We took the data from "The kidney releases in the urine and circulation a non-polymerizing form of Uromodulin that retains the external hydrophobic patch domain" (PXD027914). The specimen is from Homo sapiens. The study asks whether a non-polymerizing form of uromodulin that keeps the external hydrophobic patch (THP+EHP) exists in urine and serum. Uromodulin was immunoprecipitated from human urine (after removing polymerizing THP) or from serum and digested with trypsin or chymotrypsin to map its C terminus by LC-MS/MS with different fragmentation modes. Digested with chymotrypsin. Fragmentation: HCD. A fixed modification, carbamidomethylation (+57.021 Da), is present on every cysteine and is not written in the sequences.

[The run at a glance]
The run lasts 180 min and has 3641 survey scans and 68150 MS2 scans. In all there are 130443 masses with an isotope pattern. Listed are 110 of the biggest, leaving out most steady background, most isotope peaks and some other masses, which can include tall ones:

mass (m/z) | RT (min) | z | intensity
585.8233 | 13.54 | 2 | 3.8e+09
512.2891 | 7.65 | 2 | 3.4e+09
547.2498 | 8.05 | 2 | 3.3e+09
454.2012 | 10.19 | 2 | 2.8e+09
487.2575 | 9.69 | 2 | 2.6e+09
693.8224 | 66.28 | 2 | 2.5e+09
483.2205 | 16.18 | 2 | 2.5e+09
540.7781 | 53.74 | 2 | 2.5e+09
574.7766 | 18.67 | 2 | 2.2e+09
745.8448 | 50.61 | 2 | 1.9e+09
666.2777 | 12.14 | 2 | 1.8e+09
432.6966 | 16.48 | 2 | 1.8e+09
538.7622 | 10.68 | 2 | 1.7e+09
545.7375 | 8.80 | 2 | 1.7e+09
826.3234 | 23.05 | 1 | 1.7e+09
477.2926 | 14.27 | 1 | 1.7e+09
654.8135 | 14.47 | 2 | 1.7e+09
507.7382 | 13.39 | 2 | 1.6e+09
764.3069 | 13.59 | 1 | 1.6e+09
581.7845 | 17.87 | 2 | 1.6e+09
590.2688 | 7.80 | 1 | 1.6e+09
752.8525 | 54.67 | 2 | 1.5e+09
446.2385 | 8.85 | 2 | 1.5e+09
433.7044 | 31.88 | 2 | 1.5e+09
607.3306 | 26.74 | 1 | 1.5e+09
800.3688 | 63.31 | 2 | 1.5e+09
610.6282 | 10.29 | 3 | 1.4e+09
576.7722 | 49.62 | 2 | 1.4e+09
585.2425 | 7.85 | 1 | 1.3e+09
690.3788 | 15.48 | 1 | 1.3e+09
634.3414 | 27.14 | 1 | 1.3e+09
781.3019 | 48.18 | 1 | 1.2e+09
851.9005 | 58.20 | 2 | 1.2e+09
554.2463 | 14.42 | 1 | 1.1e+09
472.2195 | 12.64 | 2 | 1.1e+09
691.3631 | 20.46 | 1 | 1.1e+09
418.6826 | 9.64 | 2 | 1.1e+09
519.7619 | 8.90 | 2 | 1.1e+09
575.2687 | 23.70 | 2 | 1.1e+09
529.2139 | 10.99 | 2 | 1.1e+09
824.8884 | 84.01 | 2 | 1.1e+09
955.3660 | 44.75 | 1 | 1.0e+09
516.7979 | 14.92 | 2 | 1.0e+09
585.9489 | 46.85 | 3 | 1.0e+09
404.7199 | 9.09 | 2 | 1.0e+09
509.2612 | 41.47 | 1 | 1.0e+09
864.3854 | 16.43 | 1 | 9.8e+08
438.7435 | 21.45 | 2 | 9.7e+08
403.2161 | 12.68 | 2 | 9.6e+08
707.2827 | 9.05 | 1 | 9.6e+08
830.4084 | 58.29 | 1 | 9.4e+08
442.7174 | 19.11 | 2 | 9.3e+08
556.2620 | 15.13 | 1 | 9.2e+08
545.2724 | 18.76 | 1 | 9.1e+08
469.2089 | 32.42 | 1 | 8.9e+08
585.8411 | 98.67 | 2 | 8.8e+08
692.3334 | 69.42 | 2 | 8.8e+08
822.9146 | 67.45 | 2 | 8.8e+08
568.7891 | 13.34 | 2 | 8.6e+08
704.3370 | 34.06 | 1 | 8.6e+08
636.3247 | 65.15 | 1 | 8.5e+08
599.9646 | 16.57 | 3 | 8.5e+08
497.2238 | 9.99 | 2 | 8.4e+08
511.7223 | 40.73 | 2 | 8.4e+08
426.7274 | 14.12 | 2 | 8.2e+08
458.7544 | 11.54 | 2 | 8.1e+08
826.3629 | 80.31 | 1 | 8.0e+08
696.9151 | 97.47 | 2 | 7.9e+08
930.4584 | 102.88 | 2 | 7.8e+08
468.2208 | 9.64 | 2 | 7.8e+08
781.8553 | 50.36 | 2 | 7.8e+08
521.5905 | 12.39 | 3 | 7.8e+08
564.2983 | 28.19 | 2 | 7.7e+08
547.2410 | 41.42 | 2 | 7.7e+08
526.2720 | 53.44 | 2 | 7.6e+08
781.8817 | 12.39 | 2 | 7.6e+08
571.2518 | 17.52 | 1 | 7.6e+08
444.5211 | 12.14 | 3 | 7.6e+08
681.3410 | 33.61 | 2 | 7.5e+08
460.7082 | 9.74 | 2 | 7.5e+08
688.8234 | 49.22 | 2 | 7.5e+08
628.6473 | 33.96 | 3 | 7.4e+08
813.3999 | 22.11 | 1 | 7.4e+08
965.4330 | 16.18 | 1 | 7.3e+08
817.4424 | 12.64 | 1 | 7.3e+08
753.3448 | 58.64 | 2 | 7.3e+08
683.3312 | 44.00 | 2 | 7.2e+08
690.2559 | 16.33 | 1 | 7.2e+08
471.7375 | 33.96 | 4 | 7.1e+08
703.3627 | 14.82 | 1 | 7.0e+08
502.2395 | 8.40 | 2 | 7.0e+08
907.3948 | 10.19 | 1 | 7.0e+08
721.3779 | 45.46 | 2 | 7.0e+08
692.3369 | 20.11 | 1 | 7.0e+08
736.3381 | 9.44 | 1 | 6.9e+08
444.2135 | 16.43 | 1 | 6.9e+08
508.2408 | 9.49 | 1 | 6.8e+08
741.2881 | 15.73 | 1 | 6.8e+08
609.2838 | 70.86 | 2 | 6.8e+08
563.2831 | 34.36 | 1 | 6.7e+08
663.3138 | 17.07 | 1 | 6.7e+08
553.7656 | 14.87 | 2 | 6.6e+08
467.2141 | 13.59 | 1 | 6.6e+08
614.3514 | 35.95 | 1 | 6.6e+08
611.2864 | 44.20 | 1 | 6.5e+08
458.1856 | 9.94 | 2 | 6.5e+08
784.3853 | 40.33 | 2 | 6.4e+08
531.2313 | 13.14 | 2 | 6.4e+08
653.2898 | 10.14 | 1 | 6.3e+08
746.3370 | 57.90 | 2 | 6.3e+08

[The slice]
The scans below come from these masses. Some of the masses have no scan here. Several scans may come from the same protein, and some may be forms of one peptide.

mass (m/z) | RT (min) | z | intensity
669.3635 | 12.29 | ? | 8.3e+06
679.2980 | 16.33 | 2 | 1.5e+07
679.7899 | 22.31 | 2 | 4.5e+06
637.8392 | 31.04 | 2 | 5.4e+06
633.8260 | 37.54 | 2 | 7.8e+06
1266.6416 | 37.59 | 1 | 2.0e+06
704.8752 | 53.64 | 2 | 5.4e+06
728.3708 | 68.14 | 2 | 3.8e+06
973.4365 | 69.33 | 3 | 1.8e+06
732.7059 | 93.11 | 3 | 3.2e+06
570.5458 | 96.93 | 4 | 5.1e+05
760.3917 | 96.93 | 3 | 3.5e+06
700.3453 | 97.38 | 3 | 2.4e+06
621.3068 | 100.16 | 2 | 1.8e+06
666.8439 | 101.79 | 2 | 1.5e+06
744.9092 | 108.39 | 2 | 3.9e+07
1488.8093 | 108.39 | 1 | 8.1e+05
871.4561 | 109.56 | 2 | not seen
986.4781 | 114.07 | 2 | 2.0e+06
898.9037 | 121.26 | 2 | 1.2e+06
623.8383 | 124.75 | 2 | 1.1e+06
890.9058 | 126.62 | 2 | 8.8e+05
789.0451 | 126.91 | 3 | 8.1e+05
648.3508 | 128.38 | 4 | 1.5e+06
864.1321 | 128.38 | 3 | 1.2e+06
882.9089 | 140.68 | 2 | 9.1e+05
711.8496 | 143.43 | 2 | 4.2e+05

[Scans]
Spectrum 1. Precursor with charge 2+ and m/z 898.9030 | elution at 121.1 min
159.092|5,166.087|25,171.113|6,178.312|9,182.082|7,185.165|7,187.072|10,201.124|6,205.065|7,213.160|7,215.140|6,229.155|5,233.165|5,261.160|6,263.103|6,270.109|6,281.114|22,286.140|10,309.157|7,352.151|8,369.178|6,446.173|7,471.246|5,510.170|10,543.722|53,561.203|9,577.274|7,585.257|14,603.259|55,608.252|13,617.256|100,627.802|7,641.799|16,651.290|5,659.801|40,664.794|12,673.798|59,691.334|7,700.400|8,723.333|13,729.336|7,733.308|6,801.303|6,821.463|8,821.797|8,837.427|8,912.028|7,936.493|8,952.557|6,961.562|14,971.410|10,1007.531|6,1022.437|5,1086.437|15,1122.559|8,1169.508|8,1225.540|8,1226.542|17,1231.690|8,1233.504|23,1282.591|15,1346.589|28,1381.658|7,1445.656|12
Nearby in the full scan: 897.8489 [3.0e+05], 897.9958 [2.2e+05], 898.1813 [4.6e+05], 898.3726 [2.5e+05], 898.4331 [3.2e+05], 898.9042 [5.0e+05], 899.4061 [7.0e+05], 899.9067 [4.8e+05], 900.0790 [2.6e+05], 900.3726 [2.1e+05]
Possible identities: {"M(ox)GSM(ox)APGHVADFLVADF": "99%"}
Annotation: {"166.087": "y1", "171.113": "internal-VA", "185.165": "internal-LV-CO", "187.072": "internal-AD", "205.065": "b2", "213.160": "internal-LV", "233.165": "internal-FL-CO", "261.160": "internal-FL", "263.103": "y2-H2O", "281.114": "y2", "286.140": "internal-VAD", "352.151": "y3", "446.173": "b5-CH4SO", "510.170": "b5", "543.722": "b11^2+", "577.274": "internal-PGHVAD", "608.252": "b12-H2O^2+", "617.256": "b12^2+", "664.794": "b13-H2O^2+", "673.798": "b13^2+", "723.333": "b14^2+", "801.303": "b8", "971.410": "b10", "1022.437": "b11-CH4SO", "1086.437": "b11", "1169.508": "b12-CH4SO", "1233.504": "b12", "1282.591": "b13-CH4SO", "1346.589": "b13", "1381.658": "b14-CH4SO", "1445.656": "b14"}

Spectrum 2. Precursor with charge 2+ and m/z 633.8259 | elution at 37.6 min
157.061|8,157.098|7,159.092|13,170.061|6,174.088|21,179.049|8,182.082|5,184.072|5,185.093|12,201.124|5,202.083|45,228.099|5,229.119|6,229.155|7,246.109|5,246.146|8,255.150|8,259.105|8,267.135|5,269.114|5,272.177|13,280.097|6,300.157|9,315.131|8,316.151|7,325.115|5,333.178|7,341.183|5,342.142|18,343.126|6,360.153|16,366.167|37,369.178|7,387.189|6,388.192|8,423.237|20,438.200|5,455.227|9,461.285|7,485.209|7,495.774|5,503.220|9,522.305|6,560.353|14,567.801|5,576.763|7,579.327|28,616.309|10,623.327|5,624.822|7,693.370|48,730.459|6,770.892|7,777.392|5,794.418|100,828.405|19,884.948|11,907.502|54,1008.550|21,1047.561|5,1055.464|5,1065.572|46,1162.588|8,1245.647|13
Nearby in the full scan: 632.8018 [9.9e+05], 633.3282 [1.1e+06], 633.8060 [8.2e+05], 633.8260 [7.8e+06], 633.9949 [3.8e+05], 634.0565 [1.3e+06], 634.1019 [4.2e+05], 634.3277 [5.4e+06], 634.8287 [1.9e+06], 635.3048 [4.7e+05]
Possible identities: {"NSGTLTNGVRTF": "99%"}
Annotation: {"157.098": "internal-GV", "174.088": "a2", "184.072": "b2-H2O", "202.083": "b2", "228.099": "internal-SGT-H2O", "246.109": "internal-SGT", "259.105": "b3", "267.135": "y2", "342.142": "b4-H2O", "343.126": "b4-NH3", "360.153": "b4", "423.237": "y3", "455.227": "b5-H2O", "495.774": "y9-H2O^2+", "522.305": "y4", "567.801": "y11-H2O^2+", "579.327": "y5", "624.822": "precursor-H2O^2+", "693.370": "y6", "777.392": "y7-NH3", "794.418": "y7", "907.502": "y8", "1008.550": "y9", "1047.561": "y10-H2O", "1065.572": "y10"}

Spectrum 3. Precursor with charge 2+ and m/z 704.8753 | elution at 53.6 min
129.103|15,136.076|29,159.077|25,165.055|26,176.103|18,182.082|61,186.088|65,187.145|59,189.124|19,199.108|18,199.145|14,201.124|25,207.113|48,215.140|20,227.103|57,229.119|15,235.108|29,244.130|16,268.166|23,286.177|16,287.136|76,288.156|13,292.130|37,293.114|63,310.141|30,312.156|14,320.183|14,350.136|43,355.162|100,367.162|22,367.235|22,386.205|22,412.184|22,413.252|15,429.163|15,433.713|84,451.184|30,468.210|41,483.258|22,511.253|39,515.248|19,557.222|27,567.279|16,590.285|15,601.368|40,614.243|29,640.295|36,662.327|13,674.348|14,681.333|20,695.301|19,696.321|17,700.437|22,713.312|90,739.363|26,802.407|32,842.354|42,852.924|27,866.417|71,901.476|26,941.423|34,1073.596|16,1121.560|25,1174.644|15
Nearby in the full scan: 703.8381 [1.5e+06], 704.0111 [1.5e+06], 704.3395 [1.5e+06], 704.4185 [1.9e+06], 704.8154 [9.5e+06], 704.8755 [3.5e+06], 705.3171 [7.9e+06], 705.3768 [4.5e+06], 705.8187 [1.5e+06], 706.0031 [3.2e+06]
Possible identities: {"SFTGSTQVGKQVGL": "90%"}
Annotation: {"189.124": "y2", "207.113": "a2", "235.108": "b2", "601.368": "y6", "700.437": "y7", "1073.596": "y11", "1121.560": "b11", "1174.644": "y12"}
Looks chimeric with: SDPEQGVEVTGQY (2+), giving y1 182.082, y2 310.141, y3 367.162, b4 429.163, y4 468.210, b5 557.222, y5 567.279, b6 614.243, y6 696.321, b7 713.312, b8 842.354, b9 941.423

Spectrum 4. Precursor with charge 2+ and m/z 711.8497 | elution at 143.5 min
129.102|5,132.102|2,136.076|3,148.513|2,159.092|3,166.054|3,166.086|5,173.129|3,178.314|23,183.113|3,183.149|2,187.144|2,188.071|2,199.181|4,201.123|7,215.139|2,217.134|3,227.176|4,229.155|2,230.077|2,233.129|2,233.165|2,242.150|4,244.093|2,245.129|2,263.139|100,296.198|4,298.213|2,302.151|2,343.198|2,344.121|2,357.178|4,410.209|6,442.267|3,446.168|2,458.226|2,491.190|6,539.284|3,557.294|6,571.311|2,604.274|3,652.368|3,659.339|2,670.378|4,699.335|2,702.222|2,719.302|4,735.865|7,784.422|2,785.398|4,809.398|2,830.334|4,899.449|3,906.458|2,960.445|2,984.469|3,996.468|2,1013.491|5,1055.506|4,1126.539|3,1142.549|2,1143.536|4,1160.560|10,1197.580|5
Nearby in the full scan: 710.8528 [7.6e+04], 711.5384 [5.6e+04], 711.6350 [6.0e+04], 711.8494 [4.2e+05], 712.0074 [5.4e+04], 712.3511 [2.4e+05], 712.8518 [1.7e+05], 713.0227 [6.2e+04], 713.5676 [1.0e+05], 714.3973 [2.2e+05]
Possible identities: {"VTLQDINDNFPF": "99%"}
Annotation: {"166.086": "y1", "173.129": "a2", "183.113": "b2-H2O", "187.144": "internal-TL-CO", "201.123": "b2", "215.139": "internal-TL", "230.077": "internal-ND", "242.150": "internal-LQ", "244.093": "internal-QD", "245.129": "y2-H2O", "263.139": "y2", "296.198": "b3-H2O", "343.198": "internal-TLQ", "344.121": "internal-NDN", "357.178": "internal-LQD", "410.209": "y3", "442.267": "b4", "458.226": "internal-TLQD", "491.190": "internal-NDNF", "539.284": "b5-H2O", "557.294": "b5", "652.368": "b6-H2O", "670.378": "b6", "784.422": "b7", "899.449": "b8", "996.468": "b9-NH3", "1013.491": "b9", "1142.549": "b10-H2O", "1143.536": "b10-NH3", "1160.560": "b10"}

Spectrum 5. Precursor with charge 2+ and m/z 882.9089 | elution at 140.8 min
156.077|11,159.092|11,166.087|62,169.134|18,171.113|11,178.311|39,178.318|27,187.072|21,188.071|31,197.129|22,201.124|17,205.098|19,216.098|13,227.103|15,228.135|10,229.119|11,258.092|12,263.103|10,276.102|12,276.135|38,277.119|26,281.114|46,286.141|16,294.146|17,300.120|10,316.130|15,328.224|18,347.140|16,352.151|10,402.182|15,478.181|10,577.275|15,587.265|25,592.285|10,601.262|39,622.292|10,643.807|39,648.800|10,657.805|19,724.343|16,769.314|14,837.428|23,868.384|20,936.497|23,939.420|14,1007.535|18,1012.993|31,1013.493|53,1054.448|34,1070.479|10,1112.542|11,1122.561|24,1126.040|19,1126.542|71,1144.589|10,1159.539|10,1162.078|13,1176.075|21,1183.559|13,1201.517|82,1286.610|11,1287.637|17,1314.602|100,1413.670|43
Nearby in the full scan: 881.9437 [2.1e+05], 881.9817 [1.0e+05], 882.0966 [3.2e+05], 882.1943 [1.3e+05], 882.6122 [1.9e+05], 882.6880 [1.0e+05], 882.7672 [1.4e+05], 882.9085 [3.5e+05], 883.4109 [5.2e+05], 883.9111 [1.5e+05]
Relative to scan 1, the neutral mass is about 31.99 Da lighter. Recurring here: scan 1's y1, y2 and y3. Moved by the same mass: that scan's b5 to 478.181, b8 to 769.314, b10 to 939.420, b11 to 1054.448, b12 to 1201.517.
Possible identities: {"MGSMAPGHVADFLVADF": "99%"}
Annotation: {"166.087": "y1", "258.092": "b3-H2O", "263.103": "y2-H2O", "276.102": "b3", "281.114": "y2", "286.141": "internal-VAD", "347.140": "internal-GSMA", "352.151": "y3", "478.181": "b5", "577.275": "internal-PGHVAD", "601.262": "b12^2+", "648.800": "b13-H2O^2+", "657.805": "b13^2+", "769.314": "b8", "868.384": "b9", "939.420": "b10", "1054.448": "b11", "1201.517": "b12", "1286.610": "a13", "1287.637": "y12", "1314.602": "b13", "1413.670": "b14"}

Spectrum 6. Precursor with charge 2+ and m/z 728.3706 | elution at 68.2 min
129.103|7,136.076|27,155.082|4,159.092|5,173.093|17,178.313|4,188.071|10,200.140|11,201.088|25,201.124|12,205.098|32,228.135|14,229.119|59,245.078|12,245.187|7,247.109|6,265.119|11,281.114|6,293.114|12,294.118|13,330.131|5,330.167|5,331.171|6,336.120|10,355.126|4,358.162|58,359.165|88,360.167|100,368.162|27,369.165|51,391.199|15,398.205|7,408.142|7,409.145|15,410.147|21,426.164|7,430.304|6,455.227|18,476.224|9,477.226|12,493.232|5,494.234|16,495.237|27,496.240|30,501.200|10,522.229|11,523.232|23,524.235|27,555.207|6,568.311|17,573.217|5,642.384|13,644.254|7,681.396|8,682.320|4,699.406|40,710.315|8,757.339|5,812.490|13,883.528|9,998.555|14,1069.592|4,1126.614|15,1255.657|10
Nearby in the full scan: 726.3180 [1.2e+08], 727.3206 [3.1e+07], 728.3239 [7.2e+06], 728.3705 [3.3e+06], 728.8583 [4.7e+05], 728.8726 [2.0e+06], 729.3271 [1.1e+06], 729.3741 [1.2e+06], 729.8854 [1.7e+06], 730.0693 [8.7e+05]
Possible identities: {"AEEGADALGPDGKLL": "99%"}
Annotation: {"173.093": "a2", "201.088": "b2", "245.187": "y2", "330.131": "b3", "430.304": "y4", "555.207": "b6-H2O", "573.217": "b6", "642.384": "y6", "644.254": "b7", "681.396": "y7-H2O", "699.406": "y7", "757.339": "b8", "812.490": "y8", "883.528": "y9", "998.555": "y10", "1069.592": "y11", "1126.614": "y12", "1255.657": "y13"}

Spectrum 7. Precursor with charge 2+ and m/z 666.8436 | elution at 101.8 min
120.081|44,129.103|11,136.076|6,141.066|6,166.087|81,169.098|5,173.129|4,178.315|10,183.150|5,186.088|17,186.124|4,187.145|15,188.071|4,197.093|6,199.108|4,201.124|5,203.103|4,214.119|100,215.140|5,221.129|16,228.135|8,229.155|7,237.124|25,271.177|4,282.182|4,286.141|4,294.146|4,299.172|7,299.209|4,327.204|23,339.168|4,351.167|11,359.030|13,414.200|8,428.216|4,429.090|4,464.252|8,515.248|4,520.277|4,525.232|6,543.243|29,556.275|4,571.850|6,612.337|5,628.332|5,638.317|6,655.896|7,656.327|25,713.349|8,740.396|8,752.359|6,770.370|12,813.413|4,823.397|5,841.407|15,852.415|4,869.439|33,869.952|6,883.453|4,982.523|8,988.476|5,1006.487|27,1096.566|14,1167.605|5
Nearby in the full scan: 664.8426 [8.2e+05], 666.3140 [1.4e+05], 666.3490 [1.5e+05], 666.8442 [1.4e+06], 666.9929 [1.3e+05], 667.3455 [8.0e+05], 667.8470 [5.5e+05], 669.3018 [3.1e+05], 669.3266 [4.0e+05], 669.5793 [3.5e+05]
Possible identities: {"VNIPTSGAEIGGAF": "99%"}
Annotation: {"120.081": "imm(F)", "166.087": "y1", "186.088": "internal-GGA", "186.124": "a2", "197.093": "b2-NH3", "199.108": "internal-PT", "214.119": "b2", "228.135": "internal-NI", "237.124": "y2", "286.141": "internal-PTS", "294.146": "y3", "299.172": "internal-IGGA", "299.209": "a3", "327.204": "b3", "351.167": "y4", "414.200": "internal-PTSGA", "464.252": "y5", "543.243": "internal-PTSGAE", "612.337": "b6", "740.396": "b8", "852.415": "b9-NH3", "869.439": "b9", "982.523": "b10", "988.476": "y11-H2O", "1006.487": "y11", "1096.566": "b12", "1167.605": "b13"}

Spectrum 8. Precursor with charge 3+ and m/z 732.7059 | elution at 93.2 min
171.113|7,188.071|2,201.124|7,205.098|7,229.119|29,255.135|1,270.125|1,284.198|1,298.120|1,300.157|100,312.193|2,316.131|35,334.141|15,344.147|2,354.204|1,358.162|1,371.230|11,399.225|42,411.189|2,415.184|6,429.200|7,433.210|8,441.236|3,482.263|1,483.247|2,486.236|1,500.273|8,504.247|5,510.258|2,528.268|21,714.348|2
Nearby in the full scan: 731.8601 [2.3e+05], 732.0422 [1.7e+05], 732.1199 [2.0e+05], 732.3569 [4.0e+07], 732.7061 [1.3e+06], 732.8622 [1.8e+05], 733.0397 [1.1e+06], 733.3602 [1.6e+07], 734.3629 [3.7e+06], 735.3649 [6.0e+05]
Possible identities: none found

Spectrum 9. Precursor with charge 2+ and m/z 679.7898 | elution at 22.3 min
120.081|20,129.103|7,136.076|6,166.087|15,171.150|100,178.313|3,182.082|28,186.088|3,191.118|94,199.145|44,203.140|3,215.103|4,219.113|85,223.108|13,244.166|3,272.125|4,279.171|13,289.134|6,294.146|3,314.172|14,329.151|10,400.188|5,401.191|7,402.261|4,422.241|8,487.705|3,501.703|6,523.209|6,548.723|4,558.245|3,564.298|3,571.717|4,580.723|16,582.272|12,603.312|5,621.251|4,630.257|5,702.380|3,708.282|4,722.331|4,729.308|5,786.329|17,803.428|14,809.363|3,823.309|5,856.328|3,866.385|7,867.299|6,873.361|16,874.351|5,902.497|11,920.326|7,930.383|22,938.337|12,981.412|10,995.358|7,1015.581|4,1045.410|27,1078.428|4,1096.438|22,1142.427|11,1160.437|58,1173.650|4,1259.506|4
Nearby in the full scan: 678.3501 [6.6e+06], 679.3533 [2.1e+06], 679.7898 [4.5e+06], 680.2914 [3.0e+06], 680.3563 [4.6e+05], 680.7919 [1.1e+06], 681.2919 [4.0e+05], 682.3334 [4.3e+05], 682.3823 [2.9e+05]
Possible identities: {"VVDN(deam)GSGM(ox)CKAGF": "99%"}
Annotation: {"120.081": "imm(F)", "166.087": "y1", "171.150": "a2", "199.145": "b2", "215.103": "internal-VD", "223.108": "y2", "289.134": "internal-CK", "294.146": "y3", "314.172": "b3", "422.241": "y4", "523.209": "y10^2+", "548.723": "y11-CH4SO^2+", "571.717": "y11-H2O^2+", "580.723": "y11^2+", "582.272": "y5", "621.251": "y12-H2O^2+", "630.257": "y12^2+", "722.331": "y7-CH4SO", "729.308": "y6", "786.329": "y7", "809.363": "y8-CH4SO", "856.328": "y8-NH3", "866.385": "y9-CH4SO", "873.361": "y8", "930.383": "y9", "981.412": "y10-CH4SO", "1045.410": "y10", "1096.438": "y11-CH4SO", "1142.427": "y11-H2O", "1160.437": "y11", "1259.506": "y12"}

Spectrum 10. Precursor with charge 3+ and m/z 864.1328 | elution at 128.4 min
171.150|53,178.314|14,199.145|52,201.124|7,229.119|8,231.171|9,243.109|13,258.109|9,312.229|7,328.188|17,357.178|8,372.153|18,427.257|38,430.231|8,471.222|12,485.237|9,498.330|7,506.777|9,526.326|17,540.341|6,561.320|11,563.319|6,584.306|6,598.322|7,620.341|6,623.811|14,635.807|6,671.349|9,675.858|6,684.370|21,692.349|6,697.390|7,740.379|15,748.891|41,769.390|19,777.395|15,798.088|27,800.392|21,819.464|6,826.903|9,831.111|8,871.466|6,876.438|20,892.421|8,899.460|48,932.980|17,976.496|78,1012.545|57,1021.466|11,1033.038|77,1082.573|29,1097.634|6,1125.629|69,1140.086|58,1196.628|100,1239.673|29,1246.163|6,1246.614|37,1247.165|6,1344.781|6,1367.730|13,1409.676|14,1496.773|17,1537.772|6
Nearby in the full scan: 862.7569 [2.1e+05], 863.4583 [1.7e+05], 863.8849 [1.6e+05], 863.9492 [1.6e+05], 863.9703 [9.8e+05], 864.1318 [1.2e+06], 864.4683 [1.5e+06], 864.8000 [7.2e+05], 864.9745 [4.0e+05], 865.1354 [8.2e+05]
Possible identities: {"VVLDVISLVDKYPKEDSEIRCL": "99%"}
Annotation: {"171.150": "a2", "199.145": "b2", "201.124": "internal-IS", "229.119": "internal-LD", "312.229": "b3", "328.188": "internal-VLD", "427.257": "b4", "498.330": "a5", "526.326": "b5", "561.320": "y4", "623.811": "y10^2+", "769.390": "y12^2+", "777.395": "y6", "798.088": "y20^3+", "826.903": "y13^2+", "831.111": "y21^3+", "876.438": "y14^2+", "892.421": "y7", "932.980": "y15^2+", "976.496": "y16^2+", "1021.466": "y8", "1033.038": "y17^2+", "1082.573": "y18^2+", "1140.086": "y19^2+", "1196.628": "y20^2+", "1246.163": "y21^2+", "1246.614": "y10", "1344.781": "b12", "1409.676": "y11", "1537.772": "y12"}

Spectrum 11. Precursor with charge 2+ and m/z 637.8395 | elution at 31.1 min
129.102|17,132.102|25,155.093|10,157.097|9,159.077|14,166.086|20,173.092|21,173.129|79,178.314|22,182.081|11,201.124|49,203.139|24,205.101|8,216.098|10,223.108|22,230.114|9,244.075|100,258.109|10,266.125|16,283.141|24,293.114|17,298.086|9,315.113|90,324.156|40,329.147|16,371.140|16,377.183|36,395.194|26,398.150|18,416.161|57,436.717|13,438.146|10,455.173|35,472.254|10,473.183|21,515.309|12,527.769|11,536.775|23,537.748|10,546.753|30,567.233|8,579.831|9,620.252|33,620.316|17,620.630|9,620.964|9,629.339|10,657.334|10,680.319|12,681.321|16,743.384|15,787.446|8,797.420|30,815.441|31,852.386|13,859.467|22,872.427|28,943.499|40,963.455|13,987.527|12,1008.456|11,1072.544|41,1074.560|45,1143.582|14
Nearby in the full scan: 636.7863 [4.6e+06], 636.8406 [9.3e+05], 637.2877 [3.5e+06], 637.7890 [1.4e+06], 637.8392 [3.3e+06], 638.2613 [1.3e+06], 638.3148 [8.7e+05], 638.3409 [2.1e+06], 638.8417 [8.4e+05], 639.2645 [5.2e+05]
Possible identities: {"SLSQGRSVQEAL": "99%"}
Annotation: {"132.102": "y1", "173.129": "a2", "201.124": "b2", "203.139": "y2", "329.147": "internal-QEA", "472.254": "b9^2+", "527.769": "b10-H2O^2+", "536.775": "b10^2+", "629.339": "b6", "787.446": "a8", "815.441": "b8", "859.467": "y8", "943.499": "b9", "987.527": "y9", "1072.544": "b10", "1074.560": "y10", "1143.582": "b11"}

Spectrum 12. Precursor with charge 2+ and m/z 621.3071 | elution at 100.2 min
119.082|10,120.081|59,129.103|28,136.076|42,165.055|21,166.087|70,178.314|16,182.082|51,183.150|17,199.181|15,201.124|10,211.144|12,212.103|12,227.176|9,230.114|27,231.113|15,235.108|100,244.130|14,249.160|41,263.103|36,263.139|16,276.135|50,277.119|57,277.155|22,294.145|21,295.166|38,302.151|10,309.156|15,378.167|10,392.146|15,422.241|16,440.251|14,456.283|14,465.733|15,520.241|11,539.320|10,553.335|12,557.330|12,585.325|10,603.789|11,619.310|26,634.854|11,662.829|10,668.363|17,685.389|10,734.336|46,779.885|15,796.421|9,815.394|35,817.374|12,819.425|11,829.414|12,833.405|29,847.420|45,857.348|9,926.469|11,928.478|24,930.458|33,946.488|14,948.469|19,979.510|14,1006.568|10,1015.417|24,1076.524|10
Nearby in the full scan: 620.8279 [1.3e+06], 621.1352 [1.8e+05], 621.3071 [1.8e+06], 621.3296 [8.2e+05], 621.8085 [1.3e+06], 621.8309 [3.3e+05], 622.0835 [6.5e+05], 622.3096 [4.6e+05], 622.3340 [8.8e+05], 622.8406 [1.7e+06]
Possible identities: {"DFEKVDLTQF": "99%"}
Annotation: {"120.081": "imm(F)", "166.087": "y1", "212.103": "internal-TQ-H2O", "230.114": "internal-TQ", "235.108": "a2", "263.103": "b2", "276.135": "y2-H2O", "277.119": "y2-NH3", "294.145": "y2", "378.167": "y3-NH3", "392.146": "b3", "456.283": "internal-KVDL", "465.733": "b8-H2O^2+", "520.241": "b4", "619.310": "b5", "734.336": "b6", "819.425": "a7", "829.414": "b7-H2O", "847.420": "b7", "930.458": "b8-H2O", "948.469": "b8", "979.510": "y8", "1076.524": "b9"}

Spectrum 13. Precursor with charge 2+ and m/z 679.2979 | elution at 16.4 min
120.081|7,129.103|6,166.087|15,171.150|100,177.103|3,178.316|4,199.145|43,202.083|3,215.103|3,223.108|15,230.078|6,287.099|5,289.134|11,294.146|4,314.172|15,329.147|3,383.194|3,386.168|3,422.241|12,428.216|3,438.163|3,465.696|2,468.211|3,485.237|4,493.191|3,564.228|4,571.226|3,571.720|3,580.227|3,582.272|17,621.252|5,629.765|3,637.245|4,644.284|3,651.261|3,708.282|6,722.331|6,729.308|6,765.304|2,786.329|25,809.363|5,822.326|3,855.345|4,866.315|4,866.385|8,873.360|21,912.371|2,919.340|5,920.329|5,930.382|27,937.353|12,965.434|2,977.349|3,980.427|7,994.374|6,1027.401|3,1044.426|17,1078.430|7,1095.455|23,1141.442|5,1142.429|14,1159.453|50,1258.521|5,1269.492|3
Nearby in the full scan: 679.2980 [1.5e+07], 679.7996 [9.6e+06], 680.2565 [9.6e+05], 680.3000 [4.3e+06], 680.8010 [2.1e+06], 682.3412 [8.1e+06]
Compared with scan 9, this peptide measures about 0.98 Da lighter. Shared peaks include scan 9's y2, y3, y4, y5, y6, y7, y8 and y9. Shifted by that mass, divided by the ion's charge: scan 9's y10 to 1044.426, y11 to 1159.453, y11^2+ to 580.227, y12 to 1258.521, y12^2+ to 629.765.
Possible identities: {"VVDNGSGM(ox)CKAGF": "99%"}
Annotation: {"120.081": "imm(F)", "166.087": "y1", "171.150": "a2", "199.145": "b2", "202.083": "internal-GSG", "215.103": "internal-VD", "223.108": "y2", "230.078": "internal-DN", "287.099": "internal-DNG", "289.134": "internal-CK", "294.146": "y3", "314.172": "b3", "329.147": "internal-VDN", "386.168": "internal-VDNG", "422.241": "y4", "428.216": "b4", "465.696": "y9^2+", "468.211": "b5-NH3", "485.237": "b5", "493.191": "internal-GM(ox)CK", "571.226": "y11-H2O^2+", "571.720": "y11-NH3^2+", "580.227": "y11^2+", "582.272": "y5", "621.252": "y12-NH3^2+", "629.765": "y12^2+", "722.331": "y7-CH4SO", "729.308": "y6", "786.329": "y7", "809.363": "y8-CH4SO", "855.345": "y8-H2O", "866.385": "y9-CH4SO", "873.360": "y8", "912.371": "y9-H2O", "930.382": "y9", "980.427": "y10-CH4SO", "1027.401": "y10-NH3", "1044.426": "y10", "1095.455": "y11-CH4SO", "1141.442": "y11-H2O", "1142.429": "y11-NH3", "1159.453": "y11", "1258.521": "y12"}

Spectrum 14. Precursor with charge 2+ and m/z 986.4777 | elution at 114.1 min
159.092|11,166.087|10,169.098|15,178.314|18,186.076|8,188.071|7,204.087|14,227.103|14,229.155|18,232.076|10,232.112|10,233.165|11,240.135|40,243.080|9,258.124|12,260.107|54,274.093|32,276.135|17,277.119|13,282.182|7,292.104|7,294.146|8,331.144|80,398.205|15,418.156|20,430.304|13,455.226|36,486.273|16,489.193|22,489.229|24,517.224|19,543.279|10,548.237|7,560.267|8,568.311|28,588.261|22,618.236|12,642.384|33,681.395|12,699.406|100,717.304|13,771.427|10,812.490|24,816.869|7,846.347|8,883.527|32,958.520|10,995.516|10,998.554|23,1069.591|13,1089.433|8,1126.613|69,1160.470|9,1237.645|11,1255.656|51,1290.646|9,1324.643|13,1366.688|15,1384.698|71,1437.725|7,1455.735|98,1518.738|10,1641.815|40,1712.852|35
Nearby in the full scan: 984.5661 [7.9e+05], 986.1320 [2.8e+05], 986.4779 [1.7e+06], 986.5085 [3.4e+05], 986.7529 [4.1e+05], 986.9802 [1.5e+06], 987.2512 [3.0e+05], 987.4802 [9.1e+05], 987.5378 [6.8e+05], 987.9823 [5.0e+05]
Relative to scan 6, the neutral mass is about 516.21 Da heavier. The peaks in common include that scan's y6, y7, y8, y9, y10, y11, y12 and y13. Moved by the same mass: that scan's b2 to 717.304 (b6 here), b3 to 846.347 (b7 here), b6 to 1089.433 (b10 here), b7 to 1160.470 (b11 here).
Possible identities: {"VCAWAEEGADALGPDGKLL": "99%"}
Annotation: {"159.092": "imm(W)", "232.076": "internal-CA", "232.112": "a2", "258.124": "internal-AW", "260.107": "b2", "331.144": "b3", "398.205": "internal-PDGK", "418.156": "internal-CAW", "430.304": "y4", "489.193": "internal-CAWA", "489.229": "a4", "517.224": "b4", "560.267": "a5", "588.261": "b5", "642.384": "y6", "681.395": "y7-H2O", "699.406": "y7", "717.304": "b6", "812.490": "y8", "846.347": "b7", "883.527": "y9", "998.554": "y10", "1069.591": "y11", "1089.433": "b10", "1126.613": "y12", "1160.470": "b11", "1237.645": "y13-H2O", "1255.656": "y13", "1366.688": "y14-H2O", "1384.698": "y14", "1437.725": "y15-H2O", "1455.735": "y15", "1641.815": "y16", "1712.852": "y17"}

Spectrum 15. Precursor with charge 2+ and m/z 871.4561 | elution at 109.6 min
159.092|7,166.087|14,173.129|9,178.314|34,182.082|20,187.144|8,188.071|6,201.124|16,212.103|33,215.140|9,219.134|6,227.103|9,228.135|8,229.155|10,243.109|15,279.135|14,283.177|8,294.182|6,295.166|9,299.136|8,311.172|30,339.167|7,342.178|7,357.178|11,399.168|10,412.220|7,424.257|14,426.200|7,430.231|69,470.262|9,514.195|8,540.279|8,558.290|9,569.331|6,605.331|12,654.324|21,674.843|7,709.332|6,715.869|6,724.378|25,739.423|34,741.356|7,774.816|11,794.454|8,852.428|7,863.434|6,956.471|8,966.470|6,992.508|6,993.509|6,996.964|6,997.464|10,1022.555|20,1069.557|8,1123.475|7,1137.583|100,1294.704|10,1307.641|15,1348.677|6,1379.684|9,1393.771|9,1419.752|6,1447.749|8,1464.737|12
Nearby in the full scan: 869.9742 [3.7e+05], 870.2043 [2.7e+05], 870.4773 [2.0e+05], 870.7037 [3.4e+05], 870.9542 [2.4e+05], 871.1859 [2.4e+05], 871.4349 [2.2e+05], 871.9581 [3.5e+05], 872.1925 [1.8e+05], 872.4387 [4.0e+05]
Possible identities: {"AQIRVGNPWDPNVLY": "90%"}
Annotation: {"159.092": "imm(W)", "182.082": "y1", "295.166": "y2", "311.172": "internal-PNV", "399.168": "internal-PWD", "424.257": "internal-PNVL", "426.200": "internal-DPNV", "605.331": "y5", "674.843": "b12^2+", "709.332": "internal-PWDPNV", "715.869": "b13-NH3^2+", "724.378": "b13^2+", "739.423": "b7", "1022.555": "b9", "1137.583": "b10", "1348.677": "b12", "1419.752": "a13", "1447.749": "b13"}

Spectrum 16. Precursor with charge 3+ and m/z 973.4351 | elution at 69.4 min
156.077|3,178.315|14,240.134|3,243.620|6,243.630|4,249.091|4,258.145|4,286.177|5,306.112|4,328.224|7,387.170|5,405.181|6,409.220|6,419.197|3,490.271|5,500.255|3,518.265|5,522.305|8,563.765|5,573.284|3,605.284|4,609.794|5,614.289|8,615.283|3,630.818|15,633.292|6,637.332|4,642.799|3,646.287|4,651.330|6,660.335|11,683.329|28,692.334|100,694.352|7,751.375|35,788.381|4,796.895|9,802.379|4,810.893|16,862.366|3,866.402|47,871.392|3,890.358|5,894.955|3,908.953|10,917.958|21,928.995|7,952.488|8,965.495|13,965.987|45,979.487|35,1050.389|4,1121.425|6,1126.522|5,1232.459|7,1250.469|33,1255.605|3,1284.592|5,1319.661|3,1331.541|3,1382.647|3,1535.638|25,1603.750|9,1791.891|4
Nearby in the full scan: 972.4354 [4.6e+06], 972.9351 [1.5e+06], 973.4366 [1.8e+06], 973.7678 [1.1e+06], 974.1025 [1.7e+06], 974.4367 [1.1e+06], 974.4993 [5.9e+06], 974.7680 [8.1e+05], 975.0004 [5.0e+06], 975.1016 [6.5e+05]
Possible identities: unassigned

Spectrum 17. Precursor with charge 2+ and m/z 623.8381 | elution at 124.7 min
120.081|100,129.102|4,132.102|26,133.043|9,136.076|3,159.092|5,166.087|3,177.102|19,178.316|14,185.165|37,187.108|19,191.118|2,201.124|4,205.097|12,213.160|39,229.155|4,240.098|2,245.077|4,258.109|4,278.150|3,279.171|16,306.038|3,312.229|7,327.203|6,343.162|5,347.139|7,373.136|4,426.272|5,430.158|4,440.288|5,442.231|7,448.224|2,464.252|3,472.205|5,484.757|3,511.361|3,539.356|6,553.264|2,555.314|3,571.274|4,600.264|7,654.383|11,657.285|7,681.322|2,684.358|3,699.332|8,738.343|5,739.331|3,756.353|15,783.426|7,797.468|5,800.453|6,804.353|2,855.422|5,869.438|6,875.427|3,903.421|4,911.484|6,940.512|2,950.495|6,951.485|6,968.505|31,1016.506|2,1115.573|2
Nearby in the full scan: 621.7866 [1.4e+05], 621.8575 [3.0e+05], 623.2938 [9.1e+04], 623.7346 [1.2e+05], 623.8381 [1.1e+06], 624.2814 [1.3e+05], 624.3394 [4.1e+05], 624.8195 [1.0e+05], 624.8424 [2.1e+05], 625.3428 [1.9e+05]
Possible identities: {"VIVGGLDEQGFL": "99%"}
Annotation: {"120.081": "imm(F)", "132.102": "y1", "177.102": "internal-GF-CO", "185.165": "a2", "205.097": "internal-GF", "213.160": "b2", "240.098": "internal-EQ-H2O", "245.077": "internal-DE", "258.109": "internal-EQ", "279.171": "y2", "312.229": "b3", "327.203": "internal-IVGG", "343.162": "internal-GGLD", "373.136": "internal-DEQ", "426.272": "b5", "430.158": "internal-DEQG", "464.252": "y4", "511.361": "a6", "539.356": "b6", "654.383": "b7", "783.426": "b8", "911.484": "b9", "940.512": "a10", "950.495": "b10-H2O", "951.485": "b10-NH3", "968.505": "b10", "1016.506": "y10-H2O", "1115.573": "b11"}

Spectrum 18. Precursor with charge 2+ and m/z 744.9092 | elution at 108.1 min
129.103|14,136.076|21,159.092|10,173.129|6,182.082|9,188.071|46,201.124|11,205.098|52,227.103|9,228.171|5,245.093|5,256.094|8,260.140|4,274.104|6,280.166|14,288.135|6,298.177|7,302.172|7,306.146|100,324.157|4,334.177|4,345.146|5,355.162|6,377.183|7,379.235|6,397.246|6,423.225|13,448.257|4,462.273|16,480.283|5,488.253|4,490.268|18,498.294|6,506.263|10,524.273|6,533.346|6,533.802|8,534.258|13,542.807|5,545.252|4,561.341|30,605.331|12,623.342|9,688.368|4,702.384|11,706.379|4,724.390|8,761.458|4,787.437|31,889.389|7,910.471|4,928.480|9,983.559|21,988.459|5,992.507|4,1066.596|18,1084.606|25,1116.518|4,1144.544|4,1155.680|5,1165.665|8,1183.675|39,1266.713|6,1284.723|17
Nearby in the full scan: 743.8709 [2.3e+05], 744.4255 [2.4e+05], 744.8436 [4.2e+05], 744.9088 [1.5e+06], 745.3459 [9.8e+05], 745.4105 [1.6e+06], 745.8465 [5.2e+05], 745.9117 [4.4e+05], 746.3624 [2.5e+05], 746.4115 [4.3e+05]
Possible identities: {"VKGYLPEPVTVTW": "99%"}
Annotation: {"136.076": "imm(Y)", "159.092": "imm(W)", "173.129": "internal-VT-CO", "201.124": "internal-VT", "205.098": "y1", "227.103": "internal-PE", "228.171": "b2", "280.166": "internal-PVT-H2O", "288.135": "y2-H2O", "298.177": "internal-PVT", "302.172": "internal-TVT", "306.146": "y2", "324.157": "internal-PEP", "334.177": "internal-GYL", "397.246": "internal-PVTV", "423.225": "internal-PEPV", "448.257": "b4", "462.273": "internal-KGYL", "488.253": "y4-H2O", "498.294": "internal-PVTVT", "506.263": "y4", "524.273": "internal-PEPVT", "533.346": "a5", "533.802": "b10-H2O^2+", "542.807": "b10^2+", "561.341": "b5", "605.331": "y5", "623.342": "internal-PEPVTV", "702.384": "y6", "787.437": "b7", "910.471": "y8-H2O", "928.480": "y8", "983.559": "b9", "1066.596": "b10-H2O", "1084.606": "b10", "1155.680": "a11", "1165.665": "b11-H2O", "1183.675": "b11", "1266.713": "b12-H2O", "1284.723": "b12"}
Looks chimeric with: DASVQVKACAGGYY (2+), giving y1 182.082, b3 274.104, y2 345.146, y8 889.389, y9 988.459, y10 1116.518, b12 1144.544

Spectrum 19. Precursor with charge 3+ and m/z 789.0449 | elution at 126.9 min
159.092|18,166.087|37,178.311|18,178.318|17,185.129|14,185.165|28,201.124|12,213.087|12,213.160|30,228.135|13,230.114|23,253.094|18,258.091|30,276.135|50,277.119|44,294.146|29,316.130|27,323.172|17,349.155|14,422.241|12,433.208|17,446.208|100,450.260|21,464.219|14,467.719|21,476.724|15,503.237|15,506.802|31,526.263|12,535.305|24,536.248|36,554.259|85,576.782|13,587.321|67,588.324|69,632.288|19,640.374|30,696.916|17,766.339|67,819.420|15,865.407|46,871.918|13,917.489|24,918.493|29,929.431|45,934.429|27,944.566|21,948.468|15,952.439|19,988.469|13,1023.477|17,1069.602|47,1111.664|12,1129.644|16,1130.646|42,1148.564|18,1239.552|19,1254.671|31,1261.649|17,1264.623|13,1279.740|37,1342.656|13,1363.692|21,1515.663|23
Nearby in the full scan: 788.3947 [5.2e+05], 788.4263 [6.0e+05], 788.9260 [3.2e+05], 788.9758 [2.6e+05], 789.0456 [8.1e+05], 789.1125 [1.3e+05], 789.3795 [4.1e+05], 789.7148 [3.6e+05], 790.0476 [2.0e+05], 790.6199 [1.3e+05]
Relative to scan 12, this peptide measures about 1123.51 Da heavier. Recurring here: scan 12's y1 and y2. Moved by the same mass: that scan's b3 to 1515.663 (b14 here).
Possible identities: {"HDTSLPDVSATDFEKVDLTQF": "99%"}
Annotation: {"166.087": "y1", "253.094": "b2", "276.135": "y2-H2O", "277.119": "y2-NH3", "294.146": "y2", "433.208": "b8^2+", "467.719": "b9-H2O^2+", "476.724": "b9^2+", "503.237": "b10-H2O^2+", "526.263": "a5", "536.248": "b5-H2O", "554.259": "b5", "766.339": "b7", "865.407": "b8", "871.918": "b16^2+", "929.431": "b17^2+", "934.429": "b9-H2O", "952.439": "b9", "1023.477": "b10", "1239.552": "b12", "1342.656": "y11", "1515.663": "b14"}

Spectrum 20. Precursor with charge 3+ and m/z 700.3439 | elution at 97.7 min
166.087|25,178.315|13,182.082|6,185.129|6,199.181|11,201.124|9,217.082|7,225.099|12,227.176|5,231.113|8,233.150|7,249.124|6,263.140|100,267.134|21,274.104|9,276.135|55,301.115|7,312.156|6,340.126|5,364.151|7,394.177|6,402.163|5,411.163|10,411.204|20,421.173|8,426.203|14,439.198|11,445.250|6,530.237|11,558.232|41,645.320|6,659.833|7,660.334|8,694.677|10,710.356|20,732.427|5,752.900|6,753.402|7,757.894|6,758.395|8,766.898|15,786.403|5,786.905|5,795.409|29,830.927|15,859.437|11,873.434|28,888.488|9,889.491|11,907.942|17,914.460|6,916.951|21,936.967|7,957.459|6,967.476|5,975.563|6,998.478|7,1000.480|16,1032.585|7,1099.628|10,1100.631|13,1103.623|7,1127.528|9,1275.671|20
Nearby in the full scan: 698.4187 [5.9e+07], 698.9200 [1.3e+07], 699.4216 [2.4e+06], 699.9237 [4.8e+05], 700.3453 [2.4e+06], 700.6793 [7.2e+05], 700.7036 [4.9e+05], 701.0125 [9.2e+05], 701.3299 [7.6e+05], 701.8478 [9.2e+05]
Possible identities: {"HSDAFPPPRVVDTLGAGDTF": "99%"}
Annotation: {"166.087": "y1", "225.099": "b2", "249.124": "y2-H2O", "267.134": "y2", "274.104": "internal-SDA", "301.115": "internal-GAGD", "340.126": "b3", "364.151": "y3-H2O", "411.163": "b4", "421.173": "y4-H2O", "530.237": "a5", "558.232": "b5", "659.833": "b12^2+", "660.334": "b12^2+ isotope", "694.677": "precursor-NH3^3+", "710.356": "b13^2+", "757.894": "b14-H2O^2+", "758.395": "b14-H2O^2+ isotope", "766.898": "b14^2+", "786.403": "b15-H2O^2+", "786.905": "b15-H2O^2+ isotope", "795.409": "b15^2+", "830.927": "b16^2+", "859.437": "b17^2+", "907.942": "b18-H2O^2+", "916.951": "b18^2+", "967.476": "b19^2+"}

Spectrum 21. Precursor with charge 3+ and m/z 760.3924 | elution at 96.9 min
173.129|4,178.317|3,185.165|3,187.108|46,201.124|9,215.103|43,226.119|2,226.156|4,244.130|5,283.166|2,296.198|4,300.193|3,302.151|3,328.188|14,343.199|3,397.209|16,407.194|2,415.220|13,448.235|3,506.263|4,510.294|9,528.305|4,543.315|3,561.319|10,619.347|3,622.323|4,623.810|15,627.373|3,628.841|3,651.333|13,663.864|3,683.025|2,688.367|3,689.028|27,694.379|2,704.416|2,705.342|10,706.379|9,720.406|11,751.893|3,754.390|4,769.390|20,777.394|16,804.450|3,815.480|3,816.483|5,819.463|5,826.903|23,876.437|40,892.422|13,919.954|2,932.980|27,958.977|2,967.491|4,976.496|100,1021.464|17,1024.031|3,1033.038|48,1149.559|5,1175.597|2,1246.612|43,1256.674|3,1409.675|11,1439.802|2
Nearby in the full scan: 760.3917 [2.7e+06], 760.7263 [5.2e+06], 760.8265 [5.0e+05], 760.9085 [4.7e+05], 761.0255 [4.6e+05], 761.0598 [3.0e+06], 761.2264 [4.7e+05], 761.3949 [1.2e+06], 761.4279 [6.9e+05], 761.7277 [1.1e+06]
Relative to scan 10, the neutral mass is about 311.22 Da lighter. The peaks in common include scan 10's y10^2+, y11, y12^2+, y13^2+, y14^2+, y15^2+, y16^2+ and y17^2+. Shifted by that mass: that scan's b5 to 215.103 (b2 here).
Possible identities: {"DVISLVDKYPKEDSEIRCL": "99%"}
Annotation: {"173.129": "internal-IS-CO", "187.108": "a2", "201.124": "internal-IS", "215.103": "b2", "226.156": "internal-PK", "244.130": "internal-DK", "300.193": "a3", "328.188": "b3", "343.199": "internal-VDK", "397.209": "b4-H2O", "407.194": "internal-DKY", "415.220": "b4", "448.235": "y3", "506.263": "internal-VDKY", "510.294": "b5-H2O", "528.305": "b5", "561.319": "y4", "623.810": "y10^2+", "627.373": "b6", "651.333": "y16^3+", "689.028": "y17^3+", "694.379": "b12^2+", "705.342": "y11^2+", "751.893": "b13^2+", "754.390": "precursor-H2O^3+", "769.390": "y12^2+", "777.394": "y6", "826.903": "y13^2+", "876.437": "y14^2+", "892.422": "y7", "932.980": "y15^2+", "967.491": "y16-H2O^2+", "976.496": "y16^2+", "1021.464": "y8", "1024.031": "y17-H2O^2+", "1033.038": "y17^2+", "1149.559": "y9", "1246.612": "y10", "1409.675": "y11"}

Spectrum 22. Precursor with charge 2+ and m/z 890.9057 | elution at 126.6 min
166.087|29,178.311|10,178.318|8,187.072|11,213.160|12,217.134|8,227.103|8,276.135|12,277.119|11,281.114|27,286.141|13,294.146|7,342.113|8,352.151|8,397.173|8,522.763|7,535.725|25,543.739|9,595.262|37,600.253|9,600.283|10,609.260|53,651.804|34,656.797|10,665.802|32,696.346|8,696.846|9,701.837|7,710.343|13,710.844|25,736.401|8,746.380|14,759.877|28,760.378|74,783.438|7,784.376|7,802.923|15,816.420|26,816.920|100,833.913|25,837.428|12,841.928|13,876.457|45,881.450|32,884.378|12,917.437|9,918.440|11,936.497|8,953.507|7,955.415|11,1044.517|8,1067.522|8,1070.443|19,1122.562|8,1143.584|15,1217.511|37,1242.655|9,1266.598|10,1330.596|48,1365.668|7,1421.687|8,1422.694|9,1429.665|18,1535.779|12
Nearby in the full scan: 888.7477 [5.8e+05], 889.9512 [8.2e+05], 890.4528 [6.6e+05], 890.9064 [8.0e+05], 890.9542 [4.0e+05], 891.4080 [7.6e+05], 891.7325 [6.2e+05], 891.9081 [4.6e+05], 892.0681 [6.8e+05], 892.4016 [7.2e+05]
Against scan 1, this peptide measures about 15.99 Da lighter. Shared peaks include scan 1's y1, y2 and y3. Moved by the same mass, divided by the ion's charge: scan 1's b10 to 955.415, b11 to 1070.443, b11^2+ to 535.725, b12 to 1217.511, b12^2+ to 609.260.
Possible identities: {"MGSM(ox)APGHVADFLVADF": "90%", "M(ox)GSMAPGHVADFLVADF": "10%"}
These differ only in where the modification sits.
Annotation, taking the likeliest candidate: {"166.087": "y1", "281.114": "y2", "286.141": "internal-VAD", "352.151": "y3", "535.725": "b11^2+", "600.253": "b12-H2O^2+", "609.260": "b12^2+", "656.797": "b13-H2O^2+", "665.802": "b13^2+", "884.378": "b9", "955.415": "b10", "1070.443": "b11", "1217.511": "b12", "1266.598": "b13-CH4SO", "1330.596": "b13", "1365.668": "b14-CH4SO", "1429.665": "b14"}

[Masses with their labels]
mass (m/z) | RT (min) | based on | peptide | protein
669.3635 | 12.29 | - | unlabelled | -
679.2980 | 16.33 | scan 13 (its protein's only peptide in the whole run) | VVDNGSGM(ox)CKAGF | ACTB (or a close relative) (rests on one peptide)
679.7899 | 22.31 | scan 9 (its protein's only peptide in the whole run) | VVDN(deam)GSGM(ox)CKAGF | ACTB (or a close relative) (rests on one peptide)
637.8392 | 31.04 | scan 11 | SLSQGRSVQEAL | KHK
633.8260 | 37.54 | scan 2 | NSGTLTNGVRTF | -
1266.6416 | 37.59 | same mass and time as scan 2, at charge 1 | NSGTLTNGVRTF | -
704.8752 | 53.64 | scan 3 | SFTGSTQVGKQVGL | ALDH7A1
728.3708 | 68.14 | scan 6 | AEEGADALGPDGKLL | KHK
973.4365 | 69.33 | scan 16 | unlabelled | -
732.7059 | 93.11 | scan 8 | unlabelled | -
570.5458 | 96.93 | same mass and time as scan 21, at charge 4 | DVISLVDKYPKEDSEIRCL | KHK
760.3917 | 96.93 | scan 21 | DVISLVDKYPKEDSEIRCL | KHK
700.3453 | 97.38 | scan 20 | HSDAFPPPRVVDTLGAGDTF | KHK
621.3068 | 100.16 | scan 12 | DFEKVDLTQF | KHK
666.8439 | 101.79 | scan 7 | VNIPTSGAEIGGAF | ALDH7A1
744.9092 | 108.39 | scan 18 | VKGYLPEPVTVTW | -
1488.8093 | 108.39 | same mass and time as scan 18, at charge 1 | VKGYLPEPVTVTW | -
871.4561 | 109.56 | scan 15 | AQIRVGNPWDPNVLY | ALDH7A1
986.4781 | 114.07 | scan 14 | VCAWAEEGADALGPDGKLL | KHK
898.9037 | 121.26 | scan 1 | M(ox)GSM(ox)APGHVADFLVADF | KHK
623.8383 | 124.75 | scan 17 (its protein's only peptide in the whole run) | VIVGGLDEQGFL | CLEC4G (rests on one peptide)
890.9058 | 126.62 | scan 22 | MGSM(ox)APGHVADFLVADF (site uncertain) | KHK
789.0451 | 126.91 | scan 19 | HDTSLPDVSATDFEKVDLTQF | KHK
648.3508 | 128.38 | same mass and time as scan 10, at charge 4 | VVLDVISLVDKYPKEDSEIRCL | KHK
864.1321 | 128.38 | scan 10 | VVLDVISLVDKYPKEDSEIRCL | KHK
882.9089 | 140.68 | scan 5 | MGSMAPGHVADFLVADF | KHK
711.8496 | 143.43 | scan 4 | VTLQDINDNFPF | CDH5

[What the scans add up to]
- Scans 1, 5, 6, 10, 11, 12, 14, 19, 20, 21 and 22: 9 peptides of Ketohexokinase (KHK, P50053). These scans cover residues 12-33, 60-76, 113-133, 222-260 and 267-278 of its 298 residues.
- Scans 3, 7 and 15: 3 peptides of Alpha-aminoadipic semialdehyde dehydrogenase (ALDH7A1, P49419). These scans cover residues 271-284, 355-369 and 483-496 of its 539 residues.